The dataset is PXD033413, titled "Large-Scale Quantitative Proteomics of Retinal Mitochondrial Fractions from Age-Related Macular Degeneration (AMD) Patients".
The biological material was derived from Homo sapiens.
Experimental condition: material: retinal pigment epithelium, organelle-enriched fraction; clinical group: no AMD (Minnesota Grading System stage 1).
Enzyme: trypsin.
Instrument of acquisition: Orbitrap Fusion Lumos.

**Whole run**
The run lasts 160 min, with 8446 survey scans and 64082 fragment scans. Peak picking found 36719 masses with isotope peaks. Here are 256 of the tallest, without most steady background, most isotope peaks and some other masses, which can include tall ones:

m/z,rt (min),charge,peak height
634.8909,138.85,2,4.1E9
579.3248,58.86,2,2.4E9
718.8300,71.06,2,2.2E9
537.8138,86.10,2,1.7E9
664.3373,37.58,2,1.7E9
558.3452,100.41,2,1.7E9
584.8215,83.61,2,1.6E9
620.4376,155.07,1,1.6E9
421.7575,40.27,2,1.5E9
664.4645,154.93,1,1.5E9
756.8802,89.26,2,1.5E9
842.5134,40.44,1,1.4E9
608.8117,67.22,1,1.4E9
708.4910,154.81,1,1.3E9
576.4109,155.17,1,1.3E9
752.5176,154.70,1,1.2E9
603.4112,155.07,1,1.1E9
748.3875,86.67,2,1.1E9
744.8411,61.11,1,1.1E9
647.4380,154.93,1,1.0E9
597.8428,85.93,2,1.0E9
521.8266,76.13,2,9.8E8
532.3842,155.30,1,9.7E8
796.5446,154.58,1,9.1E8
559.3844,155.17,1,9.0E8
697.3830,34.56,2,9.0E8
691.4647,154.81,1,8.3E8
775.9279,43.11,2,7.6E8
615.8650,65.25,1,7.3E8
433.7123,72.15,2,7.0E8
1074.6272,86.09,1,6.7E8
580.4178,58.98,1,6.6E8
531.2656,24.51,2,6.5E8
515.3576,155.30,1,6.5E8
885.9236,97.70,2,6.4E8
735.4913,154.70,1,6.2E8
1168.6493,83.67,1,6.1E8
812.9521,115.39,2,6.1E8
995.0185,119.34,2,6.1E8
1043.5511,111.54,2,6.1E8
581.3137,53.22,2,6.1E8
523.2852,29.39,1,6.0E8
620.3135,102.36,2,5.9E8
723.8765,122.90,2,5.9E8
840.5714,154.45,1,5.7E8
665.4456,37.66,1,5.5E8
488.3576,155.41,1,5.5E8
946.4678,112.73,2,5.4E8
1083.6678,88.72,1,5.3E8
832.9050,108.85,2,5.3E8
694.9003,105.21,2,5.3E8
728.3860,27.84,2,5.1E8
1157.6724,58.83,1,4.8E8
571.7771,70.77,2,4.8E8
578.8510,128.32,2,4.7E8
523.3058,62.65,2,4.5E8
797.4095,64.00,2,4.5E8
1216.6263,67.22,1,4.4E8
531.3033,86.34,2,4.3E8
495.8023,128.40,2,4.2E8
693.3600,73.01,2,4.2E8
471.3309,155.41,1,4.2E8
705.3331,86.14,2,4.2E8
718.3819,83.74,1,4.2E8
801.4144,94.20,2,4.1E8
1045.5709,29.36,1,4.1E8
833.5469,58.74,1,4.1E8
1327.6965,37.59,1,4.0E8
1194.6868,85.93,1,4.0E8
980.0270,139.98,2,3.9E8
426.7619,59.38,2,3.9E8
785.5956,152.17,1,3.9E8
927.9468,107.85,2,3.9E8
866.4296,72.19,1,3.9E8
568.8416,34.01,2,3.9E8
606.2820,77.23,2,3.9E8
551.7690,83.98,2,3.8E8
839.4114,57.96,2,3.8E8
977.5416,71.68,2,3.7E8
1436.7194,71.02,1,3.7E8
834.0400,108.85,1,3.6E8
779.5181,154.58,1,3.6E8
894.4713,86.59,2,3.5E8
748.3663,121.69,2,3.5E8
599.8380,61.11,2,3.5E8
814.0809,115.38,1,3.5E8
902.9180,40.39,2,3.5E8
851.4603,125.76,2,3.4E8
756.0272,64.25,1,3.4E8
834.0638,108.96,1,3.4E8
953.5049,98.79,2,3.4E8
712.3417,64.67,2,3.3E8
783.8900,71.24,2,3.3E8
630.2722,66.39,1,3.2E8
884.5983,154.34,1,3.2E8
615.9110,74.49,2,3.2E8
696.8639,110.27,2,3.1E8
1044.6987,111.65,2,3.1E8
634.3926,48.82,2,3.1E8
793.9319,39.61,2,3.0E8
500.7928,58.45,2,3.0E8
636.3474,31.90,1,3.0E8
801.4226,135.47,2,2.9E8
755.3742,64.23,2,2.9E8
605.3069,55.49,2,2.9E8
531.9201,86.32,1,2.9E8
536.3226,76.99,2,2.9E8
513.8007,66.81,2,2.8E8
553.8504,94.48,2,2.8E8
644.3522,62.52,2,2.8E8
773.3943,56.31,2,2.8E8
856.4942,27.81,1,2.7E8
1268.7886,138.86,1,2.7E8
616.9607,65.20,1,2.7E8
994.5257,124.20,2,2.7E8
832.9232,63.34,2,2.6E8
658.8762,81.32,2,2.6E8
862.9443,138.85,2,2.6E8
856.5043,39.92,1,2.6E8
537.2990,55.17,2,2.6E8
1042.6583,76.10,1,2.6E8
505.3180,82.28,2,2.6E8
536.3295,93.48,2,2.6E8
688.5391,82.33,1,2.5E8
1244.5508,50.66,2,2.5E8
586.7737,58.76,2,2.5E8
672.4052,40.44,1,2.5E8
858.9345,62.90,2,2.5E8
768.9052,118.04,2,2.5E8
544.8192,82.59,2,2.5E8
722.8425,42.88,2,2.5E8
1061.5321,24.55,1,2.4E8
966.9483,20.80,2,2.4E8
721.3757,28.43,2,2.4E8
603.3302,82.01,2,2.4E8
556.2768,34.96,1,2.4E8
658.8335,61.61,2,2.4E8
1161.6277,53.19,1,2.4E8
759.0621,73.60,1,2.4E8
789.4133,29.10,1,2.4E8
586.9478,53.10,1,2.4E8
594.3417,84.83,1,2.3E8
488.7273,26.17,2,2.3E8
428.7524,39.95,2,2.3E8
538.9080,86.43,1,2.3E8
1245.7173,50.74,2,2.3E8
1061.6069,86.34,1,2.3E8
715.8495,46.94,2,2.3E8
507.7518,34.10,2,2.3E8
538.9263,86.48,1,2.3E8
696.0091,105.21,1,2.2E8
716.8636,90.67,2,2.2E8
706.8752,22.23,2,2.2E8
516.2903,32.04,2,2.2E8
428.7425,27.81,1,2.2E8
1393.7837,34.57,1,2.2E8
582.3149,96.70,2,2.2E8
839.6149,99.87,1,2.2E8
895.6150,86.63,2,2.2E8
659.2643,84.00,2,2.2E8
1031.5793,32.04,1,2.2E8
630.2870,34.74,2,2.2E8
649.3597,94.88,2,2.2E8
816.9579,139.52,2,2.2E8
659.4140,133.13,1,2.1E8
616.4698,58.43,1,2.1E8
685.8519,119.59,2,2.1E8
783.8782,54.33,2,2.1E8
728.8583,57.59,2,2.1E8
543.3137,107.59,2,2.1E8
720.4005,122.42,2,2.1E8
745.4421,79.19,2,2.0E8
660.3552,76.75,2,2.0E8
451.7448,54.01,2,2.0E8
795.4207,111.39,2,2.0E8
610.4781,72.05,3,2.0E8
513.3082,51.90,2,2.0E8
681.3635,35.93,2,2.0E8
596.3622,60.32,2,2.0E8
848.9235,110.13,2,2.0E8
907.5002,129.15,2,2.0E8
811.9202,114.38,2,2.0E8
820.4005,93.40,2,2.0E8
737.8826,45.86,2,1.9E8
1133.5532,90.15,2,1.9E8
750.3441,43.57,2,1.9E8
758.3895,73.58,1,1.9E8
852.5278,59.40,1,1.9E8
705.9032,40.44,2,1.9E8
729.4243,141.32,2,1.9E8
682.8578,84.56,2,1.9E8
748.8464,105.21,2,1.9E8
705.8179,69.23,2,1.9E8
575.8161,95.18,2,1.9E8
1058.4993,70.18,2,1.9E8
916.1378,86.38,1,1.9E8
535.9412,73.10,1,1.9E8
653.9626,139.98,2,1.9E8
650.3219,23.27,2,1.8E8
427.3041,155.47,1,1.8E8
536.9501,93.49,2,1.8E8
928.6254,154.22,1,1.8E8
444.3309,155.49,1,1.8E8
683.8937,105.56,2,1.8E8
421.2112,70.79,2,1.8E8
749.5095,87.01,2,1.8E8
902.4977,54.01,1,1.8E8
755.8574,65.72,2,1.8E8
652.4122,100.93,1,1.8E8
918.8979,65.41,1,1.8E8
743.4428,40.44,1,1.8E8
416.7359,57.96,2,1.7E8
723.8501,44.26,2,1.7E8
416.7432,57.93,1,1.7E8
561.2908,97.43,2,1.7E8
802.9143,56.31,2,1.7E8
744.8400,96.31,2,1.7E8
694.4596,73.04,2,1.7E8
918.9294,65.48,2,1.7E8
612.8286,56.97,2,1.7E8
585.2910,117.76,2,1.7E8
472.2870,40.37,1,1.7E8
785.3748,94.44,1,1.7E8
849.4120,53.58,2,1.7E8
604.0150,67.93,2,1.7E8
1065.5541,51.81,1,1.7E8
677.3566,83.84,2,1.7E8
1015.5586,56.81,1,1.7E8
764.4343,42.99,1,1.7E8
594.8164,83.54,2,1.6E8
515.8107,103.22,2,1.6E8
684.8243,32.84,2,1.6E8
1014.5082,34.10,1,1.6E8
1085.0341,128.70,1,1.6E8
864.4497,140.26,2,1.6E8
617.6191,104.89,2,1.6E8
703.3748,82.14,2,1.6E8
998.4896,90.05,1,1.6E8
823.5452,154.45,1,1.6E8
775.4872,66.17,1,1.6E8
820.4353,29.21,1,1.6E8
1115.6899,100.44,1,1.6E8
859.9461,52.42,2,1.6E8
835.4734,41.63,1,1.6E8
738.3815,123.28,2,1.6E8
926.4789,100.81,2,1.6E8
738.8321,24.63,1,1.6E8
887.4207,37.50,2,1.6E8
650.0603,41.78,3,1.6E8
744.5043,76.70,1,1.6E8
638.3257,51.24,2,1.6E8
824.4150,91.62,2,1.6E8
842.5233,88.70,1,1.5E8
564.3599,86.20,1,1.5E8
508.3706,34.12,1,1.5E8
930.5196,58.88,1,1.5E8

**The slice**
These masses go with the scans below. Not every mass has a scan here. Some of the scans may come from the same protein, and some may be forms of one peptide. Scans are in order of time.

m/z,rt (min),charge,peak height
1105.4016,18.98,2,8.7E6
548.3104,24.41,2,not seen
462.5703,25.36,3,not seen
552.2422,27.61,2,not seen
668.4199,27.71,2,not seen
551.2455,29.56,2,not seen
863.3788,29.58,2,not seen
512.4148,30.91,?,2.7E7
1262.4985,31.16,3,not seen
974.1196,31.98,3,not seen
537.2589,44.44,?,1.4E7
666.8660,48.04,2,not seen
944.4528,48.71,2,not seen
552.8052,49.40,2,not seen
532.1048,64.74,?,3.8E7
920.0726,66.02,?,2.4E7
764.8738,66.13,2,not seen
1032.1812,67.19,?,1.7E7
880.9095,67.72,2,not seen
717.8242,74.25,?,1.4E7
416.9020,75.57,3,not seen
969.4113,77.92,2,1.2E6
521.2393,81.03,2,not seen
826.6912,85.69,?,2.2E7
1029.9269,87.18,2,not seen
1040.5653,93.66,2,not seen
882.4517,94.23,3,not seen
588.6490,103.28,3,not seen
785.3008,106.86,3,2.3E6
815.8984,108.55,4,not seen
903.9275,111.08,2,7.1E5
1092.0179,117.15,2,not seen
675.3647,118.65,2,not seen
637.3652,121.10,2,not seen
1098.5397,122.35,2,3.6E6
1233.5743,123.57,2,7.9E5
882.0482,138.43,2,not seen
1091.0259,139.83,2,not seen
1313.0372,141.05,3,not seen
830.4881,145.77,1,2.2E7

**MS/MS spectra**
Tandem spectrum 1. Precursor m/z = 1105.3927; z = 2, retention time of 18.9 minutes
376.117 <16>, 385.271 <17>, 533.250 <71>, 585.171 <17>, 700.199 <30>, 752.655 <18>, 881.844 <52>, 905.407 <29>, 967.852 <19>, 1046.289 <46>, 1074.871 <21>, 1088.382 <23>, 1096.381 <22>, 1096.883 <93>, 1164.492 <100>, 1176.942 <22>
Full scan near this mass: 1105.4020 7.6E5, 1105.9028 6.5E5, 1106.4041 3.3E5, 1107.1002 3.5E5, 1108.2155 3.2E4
Assigned peaks: 533.250 y4; 905.407 y7 +EKD; 1164.492 y10 +GSD; 881.844 y15^2+; 967.852 y17^2+ +GD; 585.171 b5; 700.199 b6 +D; 1046.289 b9 +C(+57.02)AD; 1096.381 parent-H2O^2+; 1096.883 parent-NH3^2+
Peptide: C(+57.02)DGDHDC(+57.02)ADGSDEKDC(+57.02)TPR
Estimated confidence: highly likely
Other candidates: none
Source protein: Prolow-density lipoprotein receptor-related protein 1 (LRP1, Q07954)

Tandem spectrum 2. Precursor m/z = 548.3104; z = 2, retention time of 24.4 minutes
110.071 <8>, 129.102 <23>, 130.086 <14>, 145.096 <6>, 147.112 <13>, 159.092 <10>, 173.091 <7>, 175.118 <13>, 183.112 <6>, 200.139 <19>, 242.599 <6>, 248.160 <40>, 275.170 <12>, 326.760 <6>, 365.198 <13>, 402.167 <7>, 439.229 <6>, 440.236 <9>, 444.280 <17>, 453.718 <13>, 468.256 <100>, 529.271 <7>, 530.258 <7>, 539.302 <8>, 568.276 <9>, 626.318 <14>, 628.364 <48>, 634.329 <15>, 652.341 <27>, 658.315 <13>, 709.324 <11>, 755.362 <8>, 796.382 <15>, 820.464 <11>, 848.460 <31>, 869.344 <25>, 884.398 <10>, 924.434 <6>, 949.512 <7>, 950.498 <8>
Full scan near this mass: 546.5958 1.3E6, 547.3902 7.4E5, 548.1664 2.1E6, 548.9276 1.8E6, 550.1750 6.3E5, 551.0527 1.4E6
Assigned peaks: 147.112 y1 +K; 248.160 y2 +T; 444.280 y4 +PV; 628.364 y6 +PS; 468.256 b4; 652.341 b6 +PS; 848.460 b8 +PV; 949.512 b9 +T; 129.102 y1-H2O; 130.086 y1-NH3; 634.329 b6-H2O; 820.464 a8; 539.302 parent-H2O^2+
Peptide: RVPDPSPVTK
Estimated confidence: highly likely
Other candidates: none
Source protein: Beta/gamma crystallin domain-containing protein 1 (CRYBG1, Q9Y4K1)
Further peaks fit a co-eluting peptide: RKEDEVEEWQHR [z=3] - 175.118 y1; 440.236 y3; 529.271 b4; 626.318 y4; 658.315 b5; 884.398 y6

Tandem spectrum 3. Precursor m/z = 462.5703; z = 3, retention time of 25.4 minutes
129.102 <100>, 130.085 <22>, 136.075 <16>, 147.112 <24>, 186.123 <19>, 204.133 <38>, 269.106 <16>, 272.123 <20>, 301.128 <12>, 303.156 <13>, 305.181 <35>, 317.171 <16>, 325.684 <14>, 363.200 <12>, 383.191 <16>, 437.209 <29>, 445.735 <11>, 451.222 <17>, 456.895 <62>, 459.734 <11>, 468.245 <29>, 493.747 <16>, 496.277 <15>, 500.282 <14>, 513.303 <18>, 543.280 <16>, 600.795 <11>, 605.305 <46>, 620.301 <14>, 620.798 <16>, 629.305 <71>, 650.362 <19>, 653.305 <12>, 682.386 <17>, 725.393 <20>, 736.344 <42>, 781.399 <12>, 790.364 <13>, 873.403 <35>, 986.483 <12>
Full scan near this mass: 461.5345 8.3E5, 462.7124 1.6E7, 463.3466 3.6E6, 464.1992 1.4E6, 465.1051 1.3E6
Assigned peaks: 147.112 y1 +K; 204.133 y2 +G; 305.181 y3 +T; 468.245 y4 +Y; 605.305 y5 +H; 303.156 y5^2+; 736.344 y6 +M; 873.403 y7 +H; 437.209 y7^2+; 986.483 y8 +L; 493.747 y8^2+; 543.280 y9^2+ +V; 600.795 y10^2+ +D; 629.305 y11^2+ +G; 186.123 b2 +KG; 513.303 b5 +DVL; 650.362 b6 +H; 325.684 b6^2+; 781.399 b7 +M; 459.734 b8^2+ +H; 620.301 b11^2+ +YTG; 129.102 y1-H2O; 130.085 y1-NH3; 451.222 y4-NH3; 620.798 y11-NH3^2+; 383.191 b4-NH3; 496.277 b5-NH3; 317.171 b6-NH3^2+; 456.895 parent-NH3^3+; 269.106 internal-HM; 272.123 internal-GDV; 301.128 internal-HY; 136.075 Y immonium
Peptide: KGDVLHMHYTGK
Estimated confidence: almost certain
Other candidates: none
Source protein: Peptidyl-prolyl cis-trans isomerase FKBP2 (FKBP2, P26885)

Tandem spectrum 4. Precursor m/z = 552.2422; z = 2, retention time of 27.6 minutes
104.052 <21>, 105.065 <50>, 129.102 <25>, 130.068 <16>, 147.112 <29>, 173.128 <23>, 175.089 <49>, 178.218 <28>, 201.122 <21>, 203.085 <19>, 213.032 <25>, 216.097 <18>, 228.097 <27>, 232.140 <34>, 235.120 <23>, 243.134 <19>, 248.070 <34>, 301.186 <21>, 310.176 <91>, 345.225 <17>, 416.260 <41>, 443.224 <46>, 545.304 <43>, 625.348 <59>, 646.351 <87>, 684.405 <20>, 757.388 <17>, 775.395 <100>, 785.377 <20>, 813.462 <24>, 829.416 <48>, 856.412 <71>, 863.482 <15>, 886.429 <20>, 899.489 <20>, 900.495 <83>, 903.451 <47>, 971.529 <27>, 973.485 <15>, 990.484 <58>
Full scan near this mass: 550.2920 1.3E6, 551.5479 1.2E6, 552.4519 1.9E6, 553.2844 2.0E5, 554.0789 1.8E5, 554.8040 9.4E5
Assigned peaks: 147.112 y1 +K; 625.348 y5; 785.377 y6 +C(+57.02); 856.412 y7 +A; 248.070 b2 +SC(+57.02); 129.102 y1-H2O; 104.052 M immonium
Peptide: SC(+57.02)AC(+57.02)PHLMK
Estimated confidence: almost certain
Other candidates: none
Source protein: Prolow-density lipoprotein receptor-related protein 1 (LRP1, Q07954)

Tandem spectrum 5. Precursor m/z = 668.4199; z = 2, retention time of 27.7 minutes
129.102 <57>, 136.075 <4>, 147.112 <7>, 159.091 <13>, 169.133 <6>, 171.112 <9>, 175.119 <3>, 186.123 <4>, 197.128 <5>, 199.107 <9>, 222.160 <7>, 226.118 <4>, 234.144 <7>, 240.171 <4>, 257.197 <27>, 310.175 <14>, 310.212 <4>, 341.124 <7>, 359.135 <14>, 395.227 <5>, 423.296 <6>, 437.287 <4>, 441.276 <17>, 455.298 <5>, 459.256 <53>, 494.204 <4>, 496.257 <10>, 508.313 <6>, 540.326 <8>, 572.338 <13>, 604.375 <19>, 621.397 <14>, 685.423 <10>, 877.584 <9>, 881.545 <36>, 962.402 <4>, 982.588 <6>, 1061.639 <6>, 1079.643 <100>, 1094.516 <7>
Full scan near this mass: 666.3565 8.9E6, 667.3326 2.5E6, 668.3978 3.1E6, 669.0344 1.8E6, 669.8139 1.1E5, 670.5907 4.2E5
Assigned peaks: 147.112 y1 +K; 234.144 y2 +S; 459.256 y4 +PQ; 572.338 y5 +L; 685.423 y6 +L; 881.545 y8 +PV; 441.276 y8^2+; 982.588 y9 +T; 1079.643 y10 +P; 540.326 y10^2+; 604.375 y11^2+ +K; 257.197 b2 +KK; 455.298 b4 +PT; 877.584 b8; 129.102 y1-H2O; 1061.639 y10-H2O; 240.171 b2-NH3; 437.287 b4-H2O; 169.133 internal-PV-CO; 171.112 internal-PT-CO; 197.128 internal-PV; 199.107 internal-PT; 226.118 internal-PQ; 310.212 internal-PVL; 395.227 internal-PTPV; 423.296 internal-PVLL; 508.313 internal-PTPVL; 621.397 internal-PTPVLL
Peptide: KKPTPVLLPQSK
Estimated confidence: almost certain
Other candidates: none
Source protein: Translocation protein SEC63 homolog (SEC63, Q9UGP8)

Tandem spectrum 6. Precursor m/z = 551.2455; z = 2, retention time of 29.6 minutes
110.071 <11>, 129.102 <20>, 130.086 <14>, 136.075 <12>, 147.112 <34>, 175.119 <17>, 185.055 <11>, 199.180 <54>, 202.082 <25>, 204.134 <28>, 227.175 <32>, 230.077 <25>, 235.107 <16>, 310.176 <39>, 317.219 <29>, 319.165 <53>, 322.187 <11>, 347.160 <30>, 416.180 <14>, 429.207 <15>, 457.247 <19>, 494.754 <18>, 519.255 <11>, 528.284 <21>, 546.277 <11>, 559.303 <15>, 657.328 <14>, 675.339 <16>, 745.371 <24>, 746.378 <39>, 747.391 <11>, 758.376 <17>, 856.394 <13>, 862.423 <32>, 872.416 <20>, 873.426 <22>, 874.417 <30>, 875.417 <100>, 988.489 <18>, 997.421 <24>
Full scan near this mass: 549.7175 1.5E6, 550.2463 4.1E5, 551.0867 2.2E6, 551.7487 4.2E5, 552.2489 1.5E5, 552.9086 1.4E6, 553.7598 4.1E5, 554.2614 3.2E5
Assigned peaks: 147.112 y1 +K; 310.176 y2 +Y; 457.247 y3 +F; 528.284 y4 +A; 657.328 y5 +E; 758.376 y6 +T; 872.416 y7 +N; 230.077 b2 +ND; 129.102 y1-H2O; 130.086 y1-NH3; 202.082 a2; 416.180 internal-NTEA; 136.075 Y immonium; 873.426 y7 iso1
Peptide: NDNTEAFYK
Estimated confidence: almost certain
Other candidates: none
Source protein: DnaJ homolog subfamily C member 3 (DNAJC3, Q13217)

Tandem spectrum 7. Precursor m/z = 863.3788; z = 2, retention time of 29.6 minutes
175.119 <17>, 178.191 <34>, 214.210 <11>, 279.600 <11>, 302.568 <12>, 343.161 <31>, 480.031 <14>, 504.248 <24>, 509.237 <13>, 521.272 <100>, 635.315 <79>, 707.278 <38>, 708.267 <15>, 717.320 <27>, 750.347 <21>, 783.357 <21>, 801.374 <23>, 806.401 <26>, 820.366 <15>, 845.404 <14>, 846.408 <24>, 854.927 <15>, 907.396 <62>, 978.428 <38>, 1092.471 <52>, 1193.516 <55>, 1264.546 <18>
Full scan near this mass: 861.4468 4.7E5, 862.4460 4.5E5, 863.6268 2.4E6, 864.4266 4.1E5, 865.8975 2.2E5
Assigned peaks: 175.119 y1 +R; 707.278 y6; 820.366 y7 +I; 907.396 y8 +S; 978.428 y9 +A; 1092.471 y10 +N; 1193.516 y11 +T; 1264.546 y12 +A
Peptide: LTSC(+57.02)ATNASIC(+57.02)GDEAR
Estimated confidence: almost certain
Other candidates: none
Source protein: Prolow-density lipoprotein receptor-related protein 1 (LRP1, Q07954)

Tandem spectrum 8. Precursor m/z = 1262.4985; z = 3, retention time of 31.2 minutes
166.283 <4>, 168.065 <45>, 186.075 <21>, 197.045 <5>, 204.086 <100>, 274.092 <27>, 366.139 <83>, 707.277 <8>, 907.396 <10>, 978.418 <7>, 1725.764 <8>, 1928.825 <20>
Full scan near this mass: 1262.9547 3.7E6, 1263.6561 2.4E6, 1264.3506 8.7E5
Assigned peaks: 707.277 y6; 907.396 y8 +SI; 978.418 y9 +A; 168.065 HexNAc-2H2O oxonium; 186.075 HexNAc-H2O oxonium; 204.086 HexNAc oxonium; 274.092 NeuAc-H2O oxonium; 366.139 HexHexNAc oxonium; 1725.764 Y0; 1928.825 Y1
Peptide: LTSC(+57.02)ATNASIC(+57.02)GDEAR plus an N-glycan near 2060 Da; its composition is open
Estimated confidence: highly likely
Other candidates: none
Source protein: Prolow-density lipoprotein receptor-related protein 1 (LRP1, Q07954)

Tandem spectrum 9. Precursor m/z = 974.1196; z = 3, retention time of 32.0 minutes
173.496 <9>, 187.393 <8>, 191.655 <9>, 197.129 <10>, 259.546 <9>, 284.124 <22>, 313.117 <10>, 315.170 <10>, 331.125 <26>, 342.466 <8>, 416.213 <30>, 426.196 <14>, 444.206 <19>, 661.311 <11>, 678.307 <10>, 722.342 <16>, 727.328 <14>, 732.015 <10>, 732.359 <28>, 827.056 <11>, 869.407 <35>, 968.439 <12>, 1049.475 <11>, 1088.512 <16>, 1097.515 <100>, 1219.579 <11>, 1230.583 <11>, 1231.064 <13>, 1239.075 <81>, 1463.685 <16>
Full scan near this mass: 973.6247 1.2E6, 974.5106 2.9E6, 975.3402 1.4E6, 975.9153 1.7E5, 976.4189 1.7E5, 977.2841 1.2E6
Assigned peaks: 1463.685 y14; 1097.515 y22^2+; 1239.075 y25^2+ +PGE; 331.125 b4; 444.206 b5 +L; 727.328 b8 +PGE; 1088.512 y22-H2O^2+; 313.117 b4-H2O; 426.196 b5-H2O; 416.213 a5; 968.439 parent-NH3^3+; 284.124 internal-PGE
Peptide: GASDLPGEPPAEGAAHTASSAQADC(+57.02)TARPK
Estimated confidence: about even
Other candidates: none
Source protein: Beta/gamma crystallin domain-containing protein 1 (CRYBG1, Q9Y4K1), if the peptide is right

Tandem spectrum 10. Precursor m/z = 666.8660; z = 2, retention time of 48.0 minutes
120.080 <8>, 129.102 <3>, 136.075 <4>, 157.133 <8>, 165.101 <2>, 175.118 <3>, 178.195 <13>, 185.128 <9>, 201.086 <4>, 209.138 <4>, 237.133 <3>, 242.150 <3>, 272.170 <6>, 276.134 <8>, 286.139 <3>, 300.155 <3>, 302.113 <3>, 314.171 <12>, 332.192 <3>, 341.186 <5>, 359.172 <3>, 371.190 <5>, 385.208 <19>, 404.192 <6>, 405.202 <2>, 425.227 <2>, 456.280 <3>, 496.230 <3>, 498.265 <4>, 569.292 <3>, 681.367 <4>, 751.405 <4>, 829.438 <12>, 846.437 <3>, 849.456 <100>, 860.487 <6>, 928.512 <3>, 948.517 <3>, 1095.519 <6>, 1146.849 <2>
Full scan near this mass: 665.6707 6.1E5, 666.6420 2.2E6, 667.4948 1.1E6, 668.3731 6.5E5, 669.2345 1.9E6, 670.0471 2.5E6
Assigned peaks: 175.118 y1 +R; 272.170 y2 +P; 681.367 y7; 341.186 y7^2+; 849.456 y9 +PA; 425.227 y9^2+; 948.517 y10 +V; 185.128 b2 +AL; 314.171 b3 +E; 385.208 b4 +A; 157.133 a2; 201.086 internal-EA; 300.155 internal-EAV
Peptide: ALEAVPAPPASGPR
Estimated confidence: almost certain
Other candidates: none
Source protein: Beta/gamma crystallin domain-containing protein 1 (CRYBG1, Q9Y4K1)
Further peaks fit a co-eluting peptide: FQQVPTDALANK [z=2] - 276.134 b2; 332.192 y3; 404.192 b3; 829.438 y8; 928.512 y9

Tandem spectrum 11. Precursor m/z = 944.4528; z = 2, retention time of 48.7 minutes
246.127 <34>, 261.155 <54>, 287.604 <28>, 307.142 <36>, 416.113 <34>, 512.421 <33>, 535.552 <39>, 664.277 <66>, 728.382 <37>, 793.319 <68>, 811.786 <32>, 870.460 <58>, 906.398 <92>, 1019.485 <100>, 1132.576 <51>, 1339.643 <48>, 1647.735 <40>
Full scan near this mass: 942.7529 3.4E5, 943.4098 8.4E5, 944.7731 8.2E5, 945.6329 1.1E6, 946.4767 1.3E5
Assigned peaks: no assignments
Peptide: unidentified
Some peaks fit a peptide that may have been co-isolated: KLEEEQIILEDQNC(+57.02)K [z=2] - 307.142 y2; 664.277 y5; 793.319 y6; 870.460 b7; 906.398 y7; 1019.485 y8

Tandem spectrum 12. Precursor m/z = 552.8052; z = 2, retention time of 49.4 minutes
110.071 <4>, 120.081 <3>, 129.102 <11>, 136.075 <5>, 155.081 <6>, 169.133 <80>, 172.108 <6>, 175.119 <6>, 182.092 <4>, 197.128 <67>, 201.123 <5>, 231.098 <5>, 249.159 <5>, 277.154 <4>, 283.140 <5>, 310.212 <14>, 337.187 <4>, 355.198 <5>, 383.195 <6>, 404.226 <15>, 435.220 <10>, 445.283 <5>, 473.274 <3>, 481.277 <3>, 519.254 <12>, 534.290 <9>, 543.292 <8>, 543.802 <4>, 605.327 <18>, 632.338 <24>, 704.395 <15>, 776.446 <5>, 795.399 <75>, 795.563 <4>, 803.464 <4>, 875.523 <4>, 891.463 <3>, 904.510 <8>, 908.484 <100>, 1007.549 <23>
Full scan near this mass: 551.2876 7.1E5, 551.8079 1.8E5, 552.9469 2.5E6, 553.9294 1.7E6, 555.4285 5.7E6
Assigned peaks: 175.119 y1 +R; 404.226 y3 +QT; 519.254 y4 +D; 632.338 y5 +I; 795.399 y6 +Y; 908.484 y7 +I; 1007.549 y8 +V; 197.128 b2 +PV; 310.212 b3 +I; 473.274 b4 +Y; 891.463 y7-NH3; 169.133 a2; 445.283 a4; 543.802 parent-H2O^2+; 249.159 internal-IY-CO; 277.154 internal-IY; 136.075 Y immonium
Peptide: PVIYIDQTR
Estimated confidence: almost certain
Other candidates: none
Source protein: Amine oxidase [flavin-containing] B (MAOB, P27338)

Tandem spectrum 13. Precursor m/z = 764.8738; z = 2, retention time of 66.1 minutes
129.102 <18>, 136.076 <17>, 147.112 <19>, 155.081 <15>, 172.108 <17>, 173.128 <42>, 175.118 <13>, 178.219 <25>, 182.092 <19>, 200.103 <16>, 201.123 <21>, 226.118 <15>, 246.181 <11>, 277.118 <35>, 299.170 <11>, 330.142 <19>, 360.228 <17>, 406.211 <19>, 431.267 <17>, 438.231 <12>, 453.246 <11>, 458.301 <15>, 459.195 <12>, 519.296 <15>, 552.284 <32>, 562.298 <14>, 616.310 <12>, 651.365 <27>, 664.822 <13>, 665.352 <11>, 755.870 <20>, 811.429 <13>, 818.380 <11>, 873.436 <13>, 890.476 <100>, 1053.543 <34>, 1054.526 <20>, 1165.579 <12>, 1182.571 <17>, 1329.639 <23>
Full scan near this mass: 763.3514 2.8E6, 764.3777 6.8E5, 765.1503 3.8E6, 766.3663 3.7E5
Assigned peaks: no assignments
Peptide: no reliable match

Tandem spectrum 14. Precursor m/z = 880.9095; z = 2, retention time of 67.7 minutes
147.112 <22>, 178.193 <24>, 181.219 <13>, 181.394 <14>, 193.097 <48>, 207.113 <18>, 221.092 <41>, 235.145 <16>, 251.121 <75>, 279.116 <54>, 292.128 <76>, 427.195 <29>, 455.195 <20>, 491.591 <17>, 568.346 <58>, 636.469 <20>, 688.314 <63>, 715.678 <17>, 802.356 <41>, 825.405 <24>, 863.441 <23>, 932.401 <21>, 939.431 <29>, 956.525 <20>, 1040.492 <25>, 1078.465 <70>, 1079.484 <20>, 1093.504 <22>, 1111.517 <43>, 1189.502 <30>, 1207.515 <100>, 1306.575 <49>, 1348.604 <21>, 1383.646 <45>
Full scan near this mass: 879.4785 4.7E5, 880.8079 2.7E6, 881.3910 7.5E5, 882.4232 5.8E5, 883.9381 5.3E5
Assigned peaks: 147.112 y1 +K; 825.405 y7; 939.431 y8 +N; 1040.492 y9 +T; 1111.517 y10 +A; 1383.646 y13 +GSQ; 279.116 b2 +MF; 1093.504 y10-H2O; 251.121 a2
Peptide: MFVGSQATNYGEDLTK
Estimated confidence: highly likely
Other candidates: none
Source protein: Reticulocalbin-1 (RCN1, Q15293)

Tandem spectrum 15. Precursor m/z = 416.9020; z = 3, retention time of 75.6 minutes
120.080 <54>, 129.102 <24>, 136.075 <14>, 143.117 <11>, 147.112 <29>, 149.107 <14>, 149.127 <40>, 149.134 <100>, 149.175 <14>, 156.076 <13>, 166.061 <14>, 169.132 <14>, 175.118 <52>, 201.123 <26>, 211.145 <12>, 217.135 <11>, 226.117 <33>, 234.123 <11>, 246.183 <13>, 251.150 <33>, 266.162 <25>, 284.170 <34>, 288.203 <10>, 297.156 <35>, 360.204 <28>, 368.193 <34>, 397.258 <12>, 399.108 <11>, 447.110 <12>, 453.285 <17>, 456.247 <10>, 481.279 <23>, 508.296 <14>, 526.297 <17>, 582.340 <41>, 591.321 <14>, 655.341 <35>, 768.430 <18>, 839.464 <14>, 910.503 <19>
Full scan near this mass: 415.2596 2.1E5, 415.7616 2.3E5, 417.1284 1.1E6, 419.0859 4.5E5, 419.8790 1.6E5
Assigned peaks: 147.112 y1 +K; 284.170 y2 +H; 397.258 y3 +I; 526.297 y4 +E; 655.341 y5 +E; 768.430 y6 +L; 839.464 y7 +A; 910.503 y8 +A; 211.145 b2 +LP; 481.279 b5 +QAA; 129.102 y1-H2O; 266.162 y2-H2O; 508.296 y4-H2O; 453.285 a5; 297.156 internal-PQA; 368.193 internal-PQAA
Peptide: LPQAALEEIHK
Estimated confidence: almost certain
Other candidates: none
Source protein: Short-chain dehydrogenase/reductase 3 (DHRS3, O75911)

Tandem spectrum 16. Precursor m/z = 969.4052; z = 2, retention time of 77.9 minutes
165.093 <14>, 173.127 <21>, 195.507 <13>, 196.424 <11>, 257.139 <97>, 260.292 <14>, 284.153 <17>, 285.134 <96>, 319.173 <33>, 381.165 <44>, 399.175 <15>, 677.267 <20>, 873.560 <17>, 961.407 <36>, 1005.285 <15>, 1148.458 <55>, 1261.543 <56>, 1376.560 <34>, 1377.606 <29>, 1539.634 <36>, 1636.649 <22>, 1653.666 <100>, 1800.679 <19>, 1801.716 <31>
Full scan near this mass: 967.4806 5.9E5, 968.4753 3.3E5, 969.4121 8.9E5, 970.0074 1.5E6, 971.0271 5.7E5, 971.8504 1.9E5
Assigned peaks: 319.173 y3 +SGR; 1148.458 y9; 1261.543 y10 +I; 1376.560 y11 +D; 1539.634 y12 +Y; 1653.666 y13 +N; 285.134 b2 +HF; 399.175 b3 +N; 677.267 b5 +YD; 1636.649 y13-NH3; 381.165 b3-H2O; 257.139 a2
Peptide: HFNYDIC(+57.02)QSC(+57.02)FFSGR
Estimated confidence: highly likely
Other candidates: none
Source protein: Dystrophin (DMD, P11532)

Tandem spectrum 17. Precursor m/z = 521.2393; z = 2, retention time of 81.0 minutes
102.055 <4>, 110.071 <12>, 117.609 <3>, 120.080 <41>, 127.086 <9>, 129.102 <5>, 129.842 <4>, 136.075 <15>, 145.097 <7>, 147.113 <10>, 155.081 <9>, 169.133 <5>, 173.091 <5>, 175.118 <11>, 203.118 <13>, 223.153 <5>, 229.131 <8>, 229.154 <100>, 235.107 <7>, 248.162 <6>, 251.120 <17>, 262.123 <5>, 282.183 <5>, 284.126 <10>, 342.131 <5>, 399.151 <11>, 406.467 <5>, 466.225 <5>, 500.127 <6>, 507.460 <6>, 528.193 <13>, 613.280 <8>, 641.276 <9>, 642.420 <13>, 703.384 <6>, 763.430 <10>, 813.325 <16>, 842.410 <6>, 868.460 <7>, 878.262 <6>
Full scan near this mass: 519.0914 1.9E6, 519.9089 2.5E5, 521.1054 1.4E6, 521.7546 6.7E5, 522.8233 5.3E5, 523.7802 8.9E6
Assigned peaks: 229.154 y2 +PL; 155.081 b2 +GP; 284.126 b3 +E; 399.151 b4 +D; 528.193 b5 +E; 641.276 b6 +I; 813.325 b8 +GD; 127.086 a2; 613.280 a6; 342.131 internal-PED; 102.055 E immonium
Peptide: GPEDEIGDPL
Estimated confidence: almost certain
Other candidates: none
Source protein: Prolow-density lipoprotein receptor-related protein 1 (LRP1, Q07954)

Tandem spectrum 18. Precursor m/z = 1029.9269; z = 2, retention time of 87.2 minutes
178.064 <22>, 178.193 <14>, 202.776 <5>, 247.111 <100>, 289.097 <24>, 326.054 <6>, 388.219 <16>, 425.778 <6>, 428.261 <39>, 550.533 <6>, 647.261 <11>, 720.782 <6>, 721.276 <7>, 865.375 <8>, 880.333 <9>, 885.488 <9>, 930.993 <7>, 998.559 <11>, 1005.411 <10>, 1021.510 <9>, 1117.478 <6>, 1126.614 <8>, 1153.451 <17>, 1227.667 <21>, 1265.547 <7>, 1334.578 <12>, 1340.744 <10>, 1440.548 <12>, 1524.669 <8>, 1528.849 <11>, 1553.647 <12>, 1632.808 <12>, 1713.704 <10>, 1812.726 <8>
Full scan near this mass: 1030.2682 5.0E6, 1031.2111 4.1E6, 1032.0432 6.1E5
Assigned peaks: 247.111 y2 +PM; 289.097 b2 +C(+57.02)Q; 880.333 b7; 1153.451 b9 +C(+57.02)L; 1440.548 b12 +GTE; 720.782 b12^2+; 1553.647 b13 +L; 1713.704 b14 +C(+57.02); 1812.726 b15 +V; 647.261 b11-H2O^2+
Peptide: C(+57.02)QPNEHNC(+57.02)LGTELC(+57.02)VPM
Estimated confidence: highly likely
Other candidates: none
Source protein: Prolow-density lipoprotein receptor-related protein 1 (LRP1, Q07954)

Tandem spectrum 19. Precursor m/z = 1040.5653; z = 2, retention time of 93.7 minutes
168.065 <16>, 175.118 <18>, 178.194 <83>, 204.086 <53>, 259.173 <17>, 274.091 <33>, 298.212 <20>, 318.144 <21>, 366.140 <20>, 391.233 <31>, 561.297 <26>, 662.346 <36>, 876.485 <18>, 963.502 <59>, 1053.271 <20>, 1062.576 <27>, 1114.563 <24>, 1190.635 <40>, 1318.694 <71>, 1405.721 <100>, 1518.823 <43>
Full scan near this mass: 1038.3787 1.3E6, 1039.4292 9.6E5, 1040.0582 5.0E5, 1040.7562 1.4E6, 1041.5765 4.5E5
Assigned peaks: 175.118 y1 +R; 561.297 y5; 662.346 y6 +T; 963.502 y9 +STI; 1062.576 y10 +V; 1190.635 y11 +Q; 1318.694 y13 +GA; 1405.721 y14 +S; 298.212 b3 +ILA
Peptide: ILATYLSGAQVSTITPTSTR
Estimated confidence: almost certain
Other candidates: none
Source protein: Prolow-density lipoprotein receptor-related protein 1 (LRP1, Q07954)

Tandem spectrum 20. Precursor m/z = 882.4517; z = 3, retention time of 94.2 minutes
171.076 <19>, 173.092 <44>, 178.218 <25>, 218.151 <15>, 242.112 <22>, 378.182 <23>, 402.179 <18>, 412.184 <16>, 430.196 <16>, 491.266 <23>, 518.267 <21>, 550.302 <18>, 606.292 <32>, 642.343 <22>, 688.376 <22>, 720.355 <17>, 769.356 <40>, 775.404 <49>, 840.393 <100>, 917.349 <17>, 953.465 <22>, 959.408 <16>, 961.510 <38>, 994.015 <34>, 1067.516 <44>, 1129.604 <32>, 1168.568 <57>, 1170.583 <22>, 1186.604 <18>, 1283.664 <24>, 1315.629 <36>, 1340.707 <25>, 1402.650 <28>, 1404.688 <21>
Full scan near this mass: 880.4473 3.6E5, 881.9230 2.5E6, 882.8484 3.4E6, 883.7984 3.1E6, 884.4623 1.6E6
Assigned peaks: 518.267 y6; 688.376 y8 +GL; 775.404 y9 +S; 961.510 y11 +SV; 1129.604 y13 +PA; 1186.604 y14 +G; 1283.664 y15 +P; 642.343 y15^2+; 1340.707 y16 +G; 994.015 y24^2+; 402.179 b3 +C(+57.02)LQ; 430.196 y5-NH3; 242.112 internal-GSP
Peptide: C(+57.02)LQLGSPGPGPVAAGPGPASVSGLAAGSGR
Estimated confidence: highly likely
Other candidates: none
Source protein: Uncharacterized protein KIAA2013 (KIAA2013, Q8IYS2)
Further peaks fit a co-eluting peptide: TASTSFTNIAYDLC(+57.02)AK [z=2] - 173.092 b2; 218.151 y2; 378.182 y3; 491.266 y4; 606.292 y5; 769.356 y6; 840.393 y7; 1067.516 y9; 1168.568 y10; 1315.629 y11

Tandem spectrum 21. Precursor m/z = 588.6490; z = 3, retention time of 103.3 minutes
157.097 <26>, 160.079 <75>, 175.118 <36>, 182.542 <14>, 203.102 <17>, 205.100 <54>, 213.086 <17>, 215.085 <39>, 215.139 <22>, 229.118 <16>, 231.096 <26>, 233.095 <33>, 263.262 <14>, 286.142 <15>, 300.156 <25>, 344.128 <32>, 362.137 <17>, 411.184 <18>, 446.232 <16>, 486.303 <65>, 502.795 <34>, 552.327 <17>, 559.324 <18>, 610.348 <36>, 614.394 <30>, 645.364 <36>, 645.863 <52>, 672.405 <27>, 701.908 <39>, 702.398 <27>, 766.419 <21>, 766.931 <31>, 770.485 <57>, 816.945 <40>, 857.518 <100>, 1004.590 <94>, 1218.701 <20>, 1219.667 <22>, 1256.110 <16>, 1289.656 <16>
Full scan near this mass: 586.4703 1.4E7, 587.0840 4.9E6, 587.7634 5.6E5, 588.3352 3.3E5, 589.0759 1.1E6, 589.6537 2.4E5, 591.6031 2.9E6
Assigned peaks: 175.118 y1 +R; 486.303 y4 +PLT; 614.394 y5 +K; 770.485 y7 +GV; 857.518 y8 +S; 1004.590 y9 +F; 502.795 y9^2+; 552.327 y10^2+ +V; 645.364 y12^2+ +AD; 701.908 y13^2+ +L; 766.419 y14^2+ +E; 816.945 y15^2+ +T; 233.095 b2 +MT; 362.137 b3 +E; 215.085 b2-H2O; 344.128 b3-H2O; 205.100 a2; 157.097 internal-GV; 203.102 internal-TE-CO; 213.086 internal-TE-H2O; 215.139 internal-LT; 231.096 internal-TE; 300.156 internal-LAD; 645.863 y12^2+ iso1
Peptide: MTELADVFSGVKPLTR
Estimated confidence: almost certain
Other candidates: none
Source protein: WASH complex subunit 5 (WASHC5, Q12768)

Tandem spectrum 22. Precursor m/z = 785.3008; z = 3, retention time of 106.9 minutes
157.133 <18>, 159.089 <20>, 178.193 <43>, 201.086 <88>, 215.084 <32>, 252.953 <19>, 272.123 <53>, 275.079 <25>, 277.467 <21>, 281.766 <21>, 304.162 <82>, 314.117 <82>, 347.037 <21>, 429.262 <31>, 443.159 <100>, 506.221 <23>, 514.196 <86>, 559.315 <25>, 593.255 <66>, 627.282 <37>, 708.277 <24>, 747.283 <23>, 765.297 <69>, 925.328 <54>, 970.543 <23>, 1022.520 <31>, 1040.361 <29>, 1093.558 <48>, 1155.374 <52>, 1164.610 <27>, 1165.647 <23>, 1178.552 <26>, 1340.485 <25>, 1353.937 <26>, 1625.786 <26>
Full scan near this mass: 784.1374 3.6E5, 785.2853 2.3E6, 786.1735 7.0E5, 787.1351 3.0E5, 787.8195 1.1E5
Assigned peaks: 304.162 y2 +ER; 506.221 y4 +SD; 593.255 y5 +S; 708.277 y6 +D; 765.297 y7 +G; 925.328 y8 +C(+57.02); 1040.361 y9 +D; 1155.374 y10 +D; 1340.485 y12 +GQ; 314.117 b3 +C(+39.99)VA; 443.159 b4 +E; 514.196 b5 +A; 627.282 b6 +L; 747.283 y7-H2O; 215.084 a2; 201.086 internal-AE; 272.123 internal-AEA; 275.079 internal-C(+57.02)N
Peptide: C(+39.99)VAEALLC(+57.02)NGQDDC(+57.02)GDSSDER
Estimated confidence: more likely than not
Other candidates: none
Source protein: Prolow-density lipoprotein receptor-related protein 1 (LRP1, Q07954), if the peptide is right

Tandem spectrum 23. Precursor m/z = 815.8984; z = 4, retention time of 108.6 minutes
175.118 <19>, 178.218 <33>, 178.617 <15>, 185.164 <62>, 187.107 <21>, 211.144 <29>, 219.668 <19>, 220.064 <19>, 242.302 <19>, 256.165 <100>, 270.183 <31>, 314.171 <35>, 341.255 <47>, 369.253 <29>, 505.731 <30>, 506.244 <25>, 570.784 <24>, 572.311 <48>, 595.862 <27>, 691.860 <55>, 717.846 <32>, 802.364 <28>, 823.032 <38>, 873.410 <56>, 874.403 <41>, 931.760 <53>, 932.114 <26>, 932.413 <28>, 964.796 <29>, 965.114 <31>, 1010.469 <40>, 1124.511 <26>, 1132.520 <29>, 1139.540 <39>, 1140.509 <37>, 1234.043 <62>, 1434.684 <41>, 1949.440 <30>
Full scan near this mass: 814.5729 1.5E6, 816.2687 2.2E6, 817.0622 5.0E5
Assigned peaks: 175.118 y1 +R; 572.311 y5; 802.364 y7 +DD; 873.410 y8 +A; 1010.469 y9 +H; 505.731 y9^2+; 1434.684 y13; 717.846 y13^2+; 1132.520 y21^2+; 931.760 y26^3+; 964.796 y27^3+ +V; 256.165 b3 +VGV; 369.253 b4 +I; 341.255 a4; 270.183 internal-GVI; 314.171 internal-VDV
Peptide: VGVIVDVLSDTASNHN(+0.98)GFPVVEHADDTQPAR
Estimated confidence: more likely than not
Other candidates: VGVIVDVLSDTASN(+0.98)HNGFPVVEHADDTQPAR, less likely
Localization is not certain.
Source protein: H(+)/Cl(-) exchange transporter 7 (CLCN7, P51798)

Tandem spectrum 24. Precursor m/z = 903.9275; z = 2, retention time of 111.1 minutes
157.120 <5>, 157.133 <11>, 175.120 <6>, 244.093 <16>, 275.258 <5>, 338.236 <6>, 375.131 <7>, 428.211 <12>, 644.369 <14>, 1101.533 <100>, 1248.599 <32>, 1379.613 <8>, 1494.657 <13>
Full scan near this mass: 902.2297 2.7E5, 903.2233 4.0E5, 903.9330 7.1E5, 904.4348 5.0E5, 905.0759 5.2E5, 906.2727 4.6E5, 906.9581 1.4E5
Assigned peaks: 175.120 y1 +R; 644.369 y5; 1101.533 y9; 1248.599 y10 +F; 1494.657 y12 +DM; 428.211 b4; 157.133 a2; 244.093 internal-QD; 375.131 internal-QDM
Peptide: AIQDMFPNMDQEVIR
Estimated confidence: highly likely
Other candidates: none
Source protein: Toll-interacting protein (TOLLIP, Q9H0E2)

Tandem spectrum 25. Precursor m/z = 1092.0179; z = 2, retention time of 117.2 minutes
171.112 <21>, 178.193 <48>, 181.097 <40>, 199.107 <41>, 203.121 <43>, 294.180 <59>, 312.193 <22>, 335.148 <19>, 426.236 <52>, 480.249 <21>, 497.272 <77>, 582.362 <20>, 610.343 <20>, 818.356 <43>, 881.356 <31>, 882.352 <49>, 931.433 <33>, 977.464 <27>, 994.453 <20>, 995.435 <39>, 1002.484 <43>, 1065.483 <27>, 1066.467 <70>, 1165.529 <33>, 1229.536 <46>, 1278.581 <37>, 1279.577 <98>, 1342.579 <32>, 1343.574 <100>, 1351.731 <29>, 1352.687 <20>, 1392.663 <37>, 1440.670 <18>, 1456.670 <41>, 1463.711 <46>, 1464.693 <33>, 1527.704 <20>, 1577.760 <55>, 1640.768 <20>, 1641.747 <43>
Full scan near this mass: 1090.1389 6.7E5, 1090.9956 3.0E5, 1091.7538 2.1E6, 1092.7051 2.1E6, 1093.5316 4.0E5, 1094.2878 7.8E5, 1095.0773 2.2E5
Assigned peaks: 335.148 y2 +C(+57.02)R; 882.352 y7; 995.435 y8 +L; 1066.467 y9 +A; 1229.536 y10 +Y; 1343.574 y11 +N; 1456.670 y12 +I; 1527.704 y13 +A; 1641.747 y14 +N; 818.356 y7-CH4SO; 931.433 y8-CH4SO; 1279.577 y11-CH4SO; 1392.663 y12-CH4SO; 1463.711 y13-CH4SO; 203.121 a2; 294.180 internal-PTI-H2O; 312.193 internal-PTI; 426.236 internal-PTIN; 497.272 internal-PTINA
Peptide: MVPTINAINYALGN(+0.98)EM(+15.99)VC(+57.02)R
Estimated confidence: highly likely
Other candidates: none
Source protein: RPE-retinal G protein-coupled receptor (RGR, P47804)

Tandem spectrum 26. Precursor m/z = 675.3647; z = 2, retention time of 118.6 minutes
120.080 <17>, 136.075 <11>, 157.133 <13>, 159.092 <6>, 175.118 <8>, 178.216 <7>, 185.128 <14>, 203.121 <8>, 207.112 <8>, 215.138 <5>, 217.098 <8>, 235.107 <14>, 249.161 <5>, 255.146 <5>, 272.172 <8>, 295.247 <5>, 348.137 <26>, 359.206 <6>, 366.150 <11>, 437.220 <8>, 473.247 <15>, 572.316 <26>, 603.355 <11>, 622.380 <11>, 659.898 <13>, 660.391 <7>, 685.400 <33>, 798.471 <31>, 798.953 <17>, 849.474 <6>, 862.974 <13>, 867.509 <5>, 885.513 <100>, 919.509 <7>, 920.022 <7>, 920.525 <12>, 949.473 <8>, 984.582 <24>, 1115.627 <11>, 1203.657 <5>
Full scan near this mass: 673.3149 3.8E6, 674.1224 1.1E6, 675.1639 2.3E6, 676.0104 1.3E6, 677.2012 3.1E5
Assigned peaks: 175.118 y1 +R; 272.172 y2 +P; 359.206 y3 +S; 473.247 y4 +N; 572.316 y5 +V; 685.400 y6 +L; 885.513 y8 +SL; 984.582 y9 +V; 1115.627 y10 +M; 235.107 b2 +FS; 366.150 b3 +M; 255.146 y2-NH3; 867.509 y8-H2O; 217.098 b2-H2O; 348.137 b3-H2O; 207.112 a2; 120.080 F immonium
Peptide: FSMVSLLVNSPR
Estimated confidence: almost certain
Other candidates: none
Source protein: Alpha-mannosidase 2x (MAN2A2, P49641)

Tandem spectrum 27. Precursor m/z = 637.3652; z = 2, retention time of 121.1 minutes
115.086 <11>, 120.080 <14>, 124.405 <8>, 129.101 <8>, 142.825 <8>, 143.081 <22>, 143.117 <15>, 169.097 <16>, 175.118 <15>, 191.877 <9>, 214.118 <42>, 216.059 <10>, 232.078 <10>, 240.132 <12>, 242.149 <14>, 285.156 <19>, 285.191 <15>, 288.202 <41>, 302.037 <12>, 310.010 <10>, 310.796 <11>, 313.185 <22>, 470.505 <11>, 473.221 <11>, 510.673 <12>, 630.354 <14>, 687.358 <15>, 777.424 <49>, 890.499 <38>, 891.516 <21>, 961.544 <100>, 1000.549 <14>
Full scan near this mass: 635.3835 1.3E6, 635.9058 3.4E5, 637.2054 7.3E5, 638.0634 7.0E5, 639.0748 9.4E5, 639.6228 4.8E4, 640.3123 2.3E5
Assigned peaks: 175.118 y1 +R; 288.202 y2 +I; 630.354 y5 +NLD; 777.424 y6 +F; 890.499 y7 +L; 961.544 y8 +A; 143.081 b2 +AA; 214.118 b3 +A; 313.185 b4 +V; 115.086 a2; 285.191 a4; 242.149 internal-AAV; 120.080 F immonium
Peptide: AAAVALFNLDIR
Estimated confidence: almost certain
Other candidates: none
Source protein: GATOR2 complex protein MIOS (MIOS, Q9NXC5)

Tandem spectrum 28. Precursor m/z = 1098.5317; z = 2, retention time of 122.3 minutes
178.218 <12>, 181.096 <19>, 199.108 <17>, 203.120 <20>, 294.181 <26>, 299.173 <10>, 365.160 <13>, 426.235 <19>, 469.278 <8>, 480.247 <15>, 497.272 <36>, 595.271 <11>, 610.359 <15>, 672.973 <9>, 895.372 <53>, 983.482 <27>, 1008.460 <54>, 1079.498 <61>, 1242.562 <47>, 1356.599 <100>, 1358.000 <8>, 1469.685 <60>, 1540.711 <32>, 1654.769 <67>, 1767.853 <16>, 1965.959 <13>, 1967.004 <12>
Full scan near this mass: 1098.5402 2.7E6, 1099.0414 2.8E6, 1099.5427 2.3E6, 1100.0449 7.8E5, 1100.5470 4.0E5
Compared with scan 25, the neutral mass is about 13.03 Da heavier. Shifted by that mass: that scan's y7 to 895.372, y8 to 1008.460, y9 to 1079.498, y10 to 1242.562, y11 to 1356.599.
Assigned peaks: 595.271 y4; 895.372 y7 +GNE; 1008.460 y8 +L; 1079.498 y9 +A; 1242.562 y10 +Y; 1356.599 y11 +N; 1469.685 y12 +I; 1540.711 y13 +A; 1654.769 y14 +N; 1767.853 y15 +I; 1965.959 y17 +PT; 983.482 y17^2+; 203.120 a2; 181.096 internal-PT-H2O; 199.108 internal-PT; 299.173 internal-INA; 426.235 internal-PTIN; 497.272 internal-PTINA; 610.359 internal-PTINAI
Peptide: MVPTINAINYALGNEM(+15.99)VC(+57.02)R(+14.02)
Estimated confidence: more likely than not
Other candidates: MVPTINAINYALGNE(+14.02)M(+15.99)VC(+57.02)R, less likely
Localization is not certain.
Source protein: RPE-retinal G protein-coupled receptor (RGR, P47804)

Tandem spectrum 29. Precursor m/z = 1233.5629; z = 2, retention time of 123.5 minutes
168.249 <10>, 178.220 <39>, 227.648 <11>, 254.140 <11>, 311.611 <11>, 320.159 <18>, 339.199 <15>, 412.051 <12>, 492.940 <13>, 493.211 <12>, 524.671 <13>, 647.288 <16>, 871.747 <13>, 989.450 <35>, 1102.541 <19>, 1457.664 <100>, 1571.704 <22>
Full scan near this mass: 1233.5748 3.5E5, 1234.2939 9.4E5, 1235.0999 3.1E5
Assigned peaks: 647.288 y5; 989.450 y8 +NLD; 1102.541 y9 +I; 1457.664 y12 +PEE; 1571.704 y13 +N; 320.159 b3 +TAF
Peptide: TAFLAEDFNPEEINLDC(+57.02)TNPR
Estimated confidence: highly likely
Other candidates: none
Source protein: Rab-like protein 3 (RABL3, Q5HYI8)

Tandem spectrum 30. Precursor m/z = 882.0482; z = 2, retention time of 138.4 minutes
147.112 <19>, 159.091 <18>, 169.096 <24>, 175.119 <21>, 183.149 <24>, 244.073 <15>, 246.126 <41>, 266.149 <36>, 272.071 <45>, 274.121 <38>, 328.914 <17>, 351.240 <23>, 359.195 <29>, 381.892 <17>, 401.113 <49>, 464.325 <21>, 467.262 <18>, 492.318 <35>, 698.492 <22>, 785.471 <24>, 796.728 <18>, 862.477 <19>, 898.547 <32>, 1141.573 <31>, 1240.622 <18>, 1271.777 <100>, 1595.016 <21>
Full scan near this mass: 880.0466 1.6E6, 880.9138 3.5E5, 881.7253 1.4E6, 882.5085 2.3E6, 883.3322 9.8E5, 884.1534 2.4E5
Assigned peaks: 147.112 y1 +K; 1271.777 y11; 169.096 b2 +AP; 266.149 b3 +P; 492.318 b5 +IL
Peptide: APPILPPHLLQVILNK
Estimated confidence: highly likely
Other candidates: none
Source protein: 5'-AMP-activated protein kinase subunit beta-1 (PRKAB1, Q9Y478)

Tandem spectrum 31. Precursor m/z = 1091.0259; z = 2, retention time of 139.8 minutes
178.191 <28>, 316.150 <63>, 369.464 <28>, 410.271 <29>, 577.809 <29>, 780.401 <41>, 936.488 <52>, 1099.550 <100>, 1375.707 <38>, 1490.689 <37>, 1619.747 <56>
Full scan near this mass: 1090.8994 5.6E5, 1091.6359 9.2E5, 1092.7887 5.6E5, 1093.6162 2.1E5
Assigned peaks: 780.401 y6; 936.488 y8 +GV; 1099.550 y9 +Y; 1375.707 y11 +YI; 1619.747 y13 +ED; 316.150 b3 +SID
Peptide: SIDVFEDYIYGVTYINNR
Estimated confidence: highly likely
Other candidates: none
Source protein: Prolow-density lipoprotein receptor-related protein 1 (LRP1, Q07954)

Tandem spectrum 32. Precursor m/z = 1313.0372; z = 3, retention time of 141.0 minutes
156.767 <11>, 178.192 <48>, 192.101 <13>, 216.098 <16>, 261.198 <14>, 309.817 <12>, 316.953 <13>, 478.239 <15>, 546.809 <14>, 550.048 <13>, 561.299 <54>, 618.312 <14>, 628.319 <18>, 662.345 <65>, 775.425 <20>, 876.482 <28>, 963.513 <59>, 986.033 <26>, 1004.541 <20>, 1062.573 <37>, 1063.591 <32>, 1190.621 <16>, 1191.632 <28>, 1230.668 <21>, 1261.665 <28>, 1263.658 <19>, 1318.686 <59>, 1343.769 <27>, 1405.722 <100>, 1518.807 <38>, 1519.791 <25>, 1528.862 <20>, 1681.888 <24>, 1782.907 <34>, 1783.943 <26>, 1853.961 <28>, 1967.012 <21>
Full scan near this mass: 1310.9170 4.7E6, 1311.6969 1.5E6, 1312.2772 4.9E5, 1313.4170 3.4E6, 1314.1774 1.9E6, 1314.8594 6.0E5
Against scan 19, this peptide measures about 1856.97 Da heavier. The peaks in common include scan 19's y5, y6, y9, y10, y11, y13 and y14.
Assigned peaks: 561.299 y5; 662.345 y6 +T; 775.425 y7 +I; 876.482 y8 +T; 963.513 y9 +S; 1062.573 y10 +V; 1190.621 y11 +Q; 1261.665 y12 +A; 1318.686 y13 +G; 1405.722 y14 +S; 1518.807 y15 +L; 1681.888 y16 +Y; 1782.907 y17 +T; 1853.961 y18 +A; 1967.012 y19 +L; 1230.668 b11; 1343.769 b12 +I; 1528.862 b14 +AN; 986.033 b18^2+; 216.098 a2
Peptide: NEPVDRPPVLLIANSQNILATYLSGAQVSTITPTSTR
Estimated confidence: almost certain
Other candidates: none
Source protein: Prolow-density lipoprotein receptor-related protein 1 (LRP1, Q07954)

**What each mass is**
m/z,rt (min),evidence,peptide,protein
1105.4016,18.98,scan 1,C(+57.02)DGDHDC(+57.02)ADGSDEKDC(+57.02)TPR,LRP1
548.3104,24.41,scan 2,RVPDPSPVTK,CRYBG1
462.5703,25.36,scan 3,KGDVLHMHYTGK,FKBP2
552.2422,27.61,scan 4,SC(+57.02)AC(+57.02)PHLMK,LRP1
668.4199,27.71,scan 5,KKPTPVLLPQSK,SEC63
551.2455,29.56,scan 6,NDNTEAFYK,DNAJC3
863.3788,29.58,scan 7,LTSC(+57.02)ATNASIC(+57.02)GDEAR,LRP1
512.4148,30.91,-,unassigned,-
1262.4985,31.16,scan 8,"LTSC(+57.02)ATNASIC(+57.02)GDEAR, glycosylated (about 2060 Da of glycan, composition uncertain)",LRP1
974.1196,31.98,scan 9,GASDLPGEPPAEGAAHTASSAQADC(+57.02)TARPK (uncertain),"CRYBG1, if the peptide is right"
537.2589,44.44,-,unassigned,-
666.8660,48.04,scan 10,ALEAVPAPPASGPR,CRYBG1
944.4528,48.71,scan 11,unassigned,-
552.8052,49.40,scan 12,PVIYIDQTR,MAOB
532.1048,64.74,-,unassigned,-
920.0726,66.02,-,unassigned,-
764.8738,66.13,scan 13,unassigned,-
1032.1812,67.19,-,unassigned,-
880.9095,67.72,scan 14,MFVGSQATNYGEDLTK,RCN1
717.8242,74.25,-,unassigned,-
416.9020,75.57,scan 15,LPQAALEEIHK,DHRS3
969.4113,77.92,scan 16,HFNYDIC(+57.02)QSC(+57.02)FFSGR,DMD
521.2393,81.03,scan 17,GPEDEIGDPL,LRP1
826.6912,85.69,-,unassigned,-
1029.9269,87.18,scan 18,C(+57.02)QPNEHNC(+57.02)LGTELC(+57.02)VPM,LRP1
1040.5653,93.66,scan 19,ILATYLSGAQVSTITPTSTR,LRP1
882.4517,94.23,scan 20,C(+57.02)LQLGSPGPGPVAAGPGPASVSGLAAGSGR,KIAA2013
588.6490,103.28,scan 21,MTELADVFSGVKPLTR,WASHC5
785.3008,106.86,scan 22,C(+39.99)VAEALLC(+57.02)NGQDDC(+57.02)GDSSDER (uncertain),"LRP1, if the peptide is right"
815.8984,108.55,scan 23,VGVIVDVLSDTASNHN(+0.98)GFPVVEHADDTQPAR (site uncertain),CLCN7
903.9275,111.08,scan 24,AIQDMFPNMDQEVIR,TOLLIP
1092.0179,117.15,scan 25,MVPTINAINYALGN(+0.98)EM(+15.99)VC(+57.02)R,RGR
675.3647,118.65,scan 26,FSMVSLLVNSPR,MAN2A2
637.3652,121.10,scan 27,AAAVALFNLDIR,MIOS
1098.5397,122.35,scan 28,MVPTINAINYALGNEM(+15.99)VC(+57.02)R(+14.02) (site uncertain),RGR
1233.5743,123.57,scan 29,TAFLAEDFNPEEINLDC(+57.02)TNPR,RABL3
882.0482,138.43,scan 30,APPILPPHLLQVILNK,PRKAB1
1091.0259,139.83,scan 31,SIDVFEDYIYGVTYINNR,LRP1
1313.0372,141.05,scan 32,NEPVDRPPVLLIANSQNILATYLSGAQVSTITPTSTR,LRP1
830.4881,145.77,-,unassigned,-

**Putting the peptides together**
- Scans 1, 4, 7, 8, 17, 18, 19, 31 and 32: 8 peptides of Prolow-density lipoprotein receptor-related protein 1 (LRP1, Q07954). These scans cover residues 72-88, 192-228, 1562-1570, 3594-3612, 3782-3797, 4094-4111 and 4534-4543 of its 4544 residues. Scan 22 may belong here too.
- Scans 2 and 10: 2 peptides of Beta/gamma crystallin domain-containing protein 1 (CRYBG1, Q9Y4K1). These scans cover residues 521-534 and 544-553 of its 2131 residues. Scan 9 may belong here too.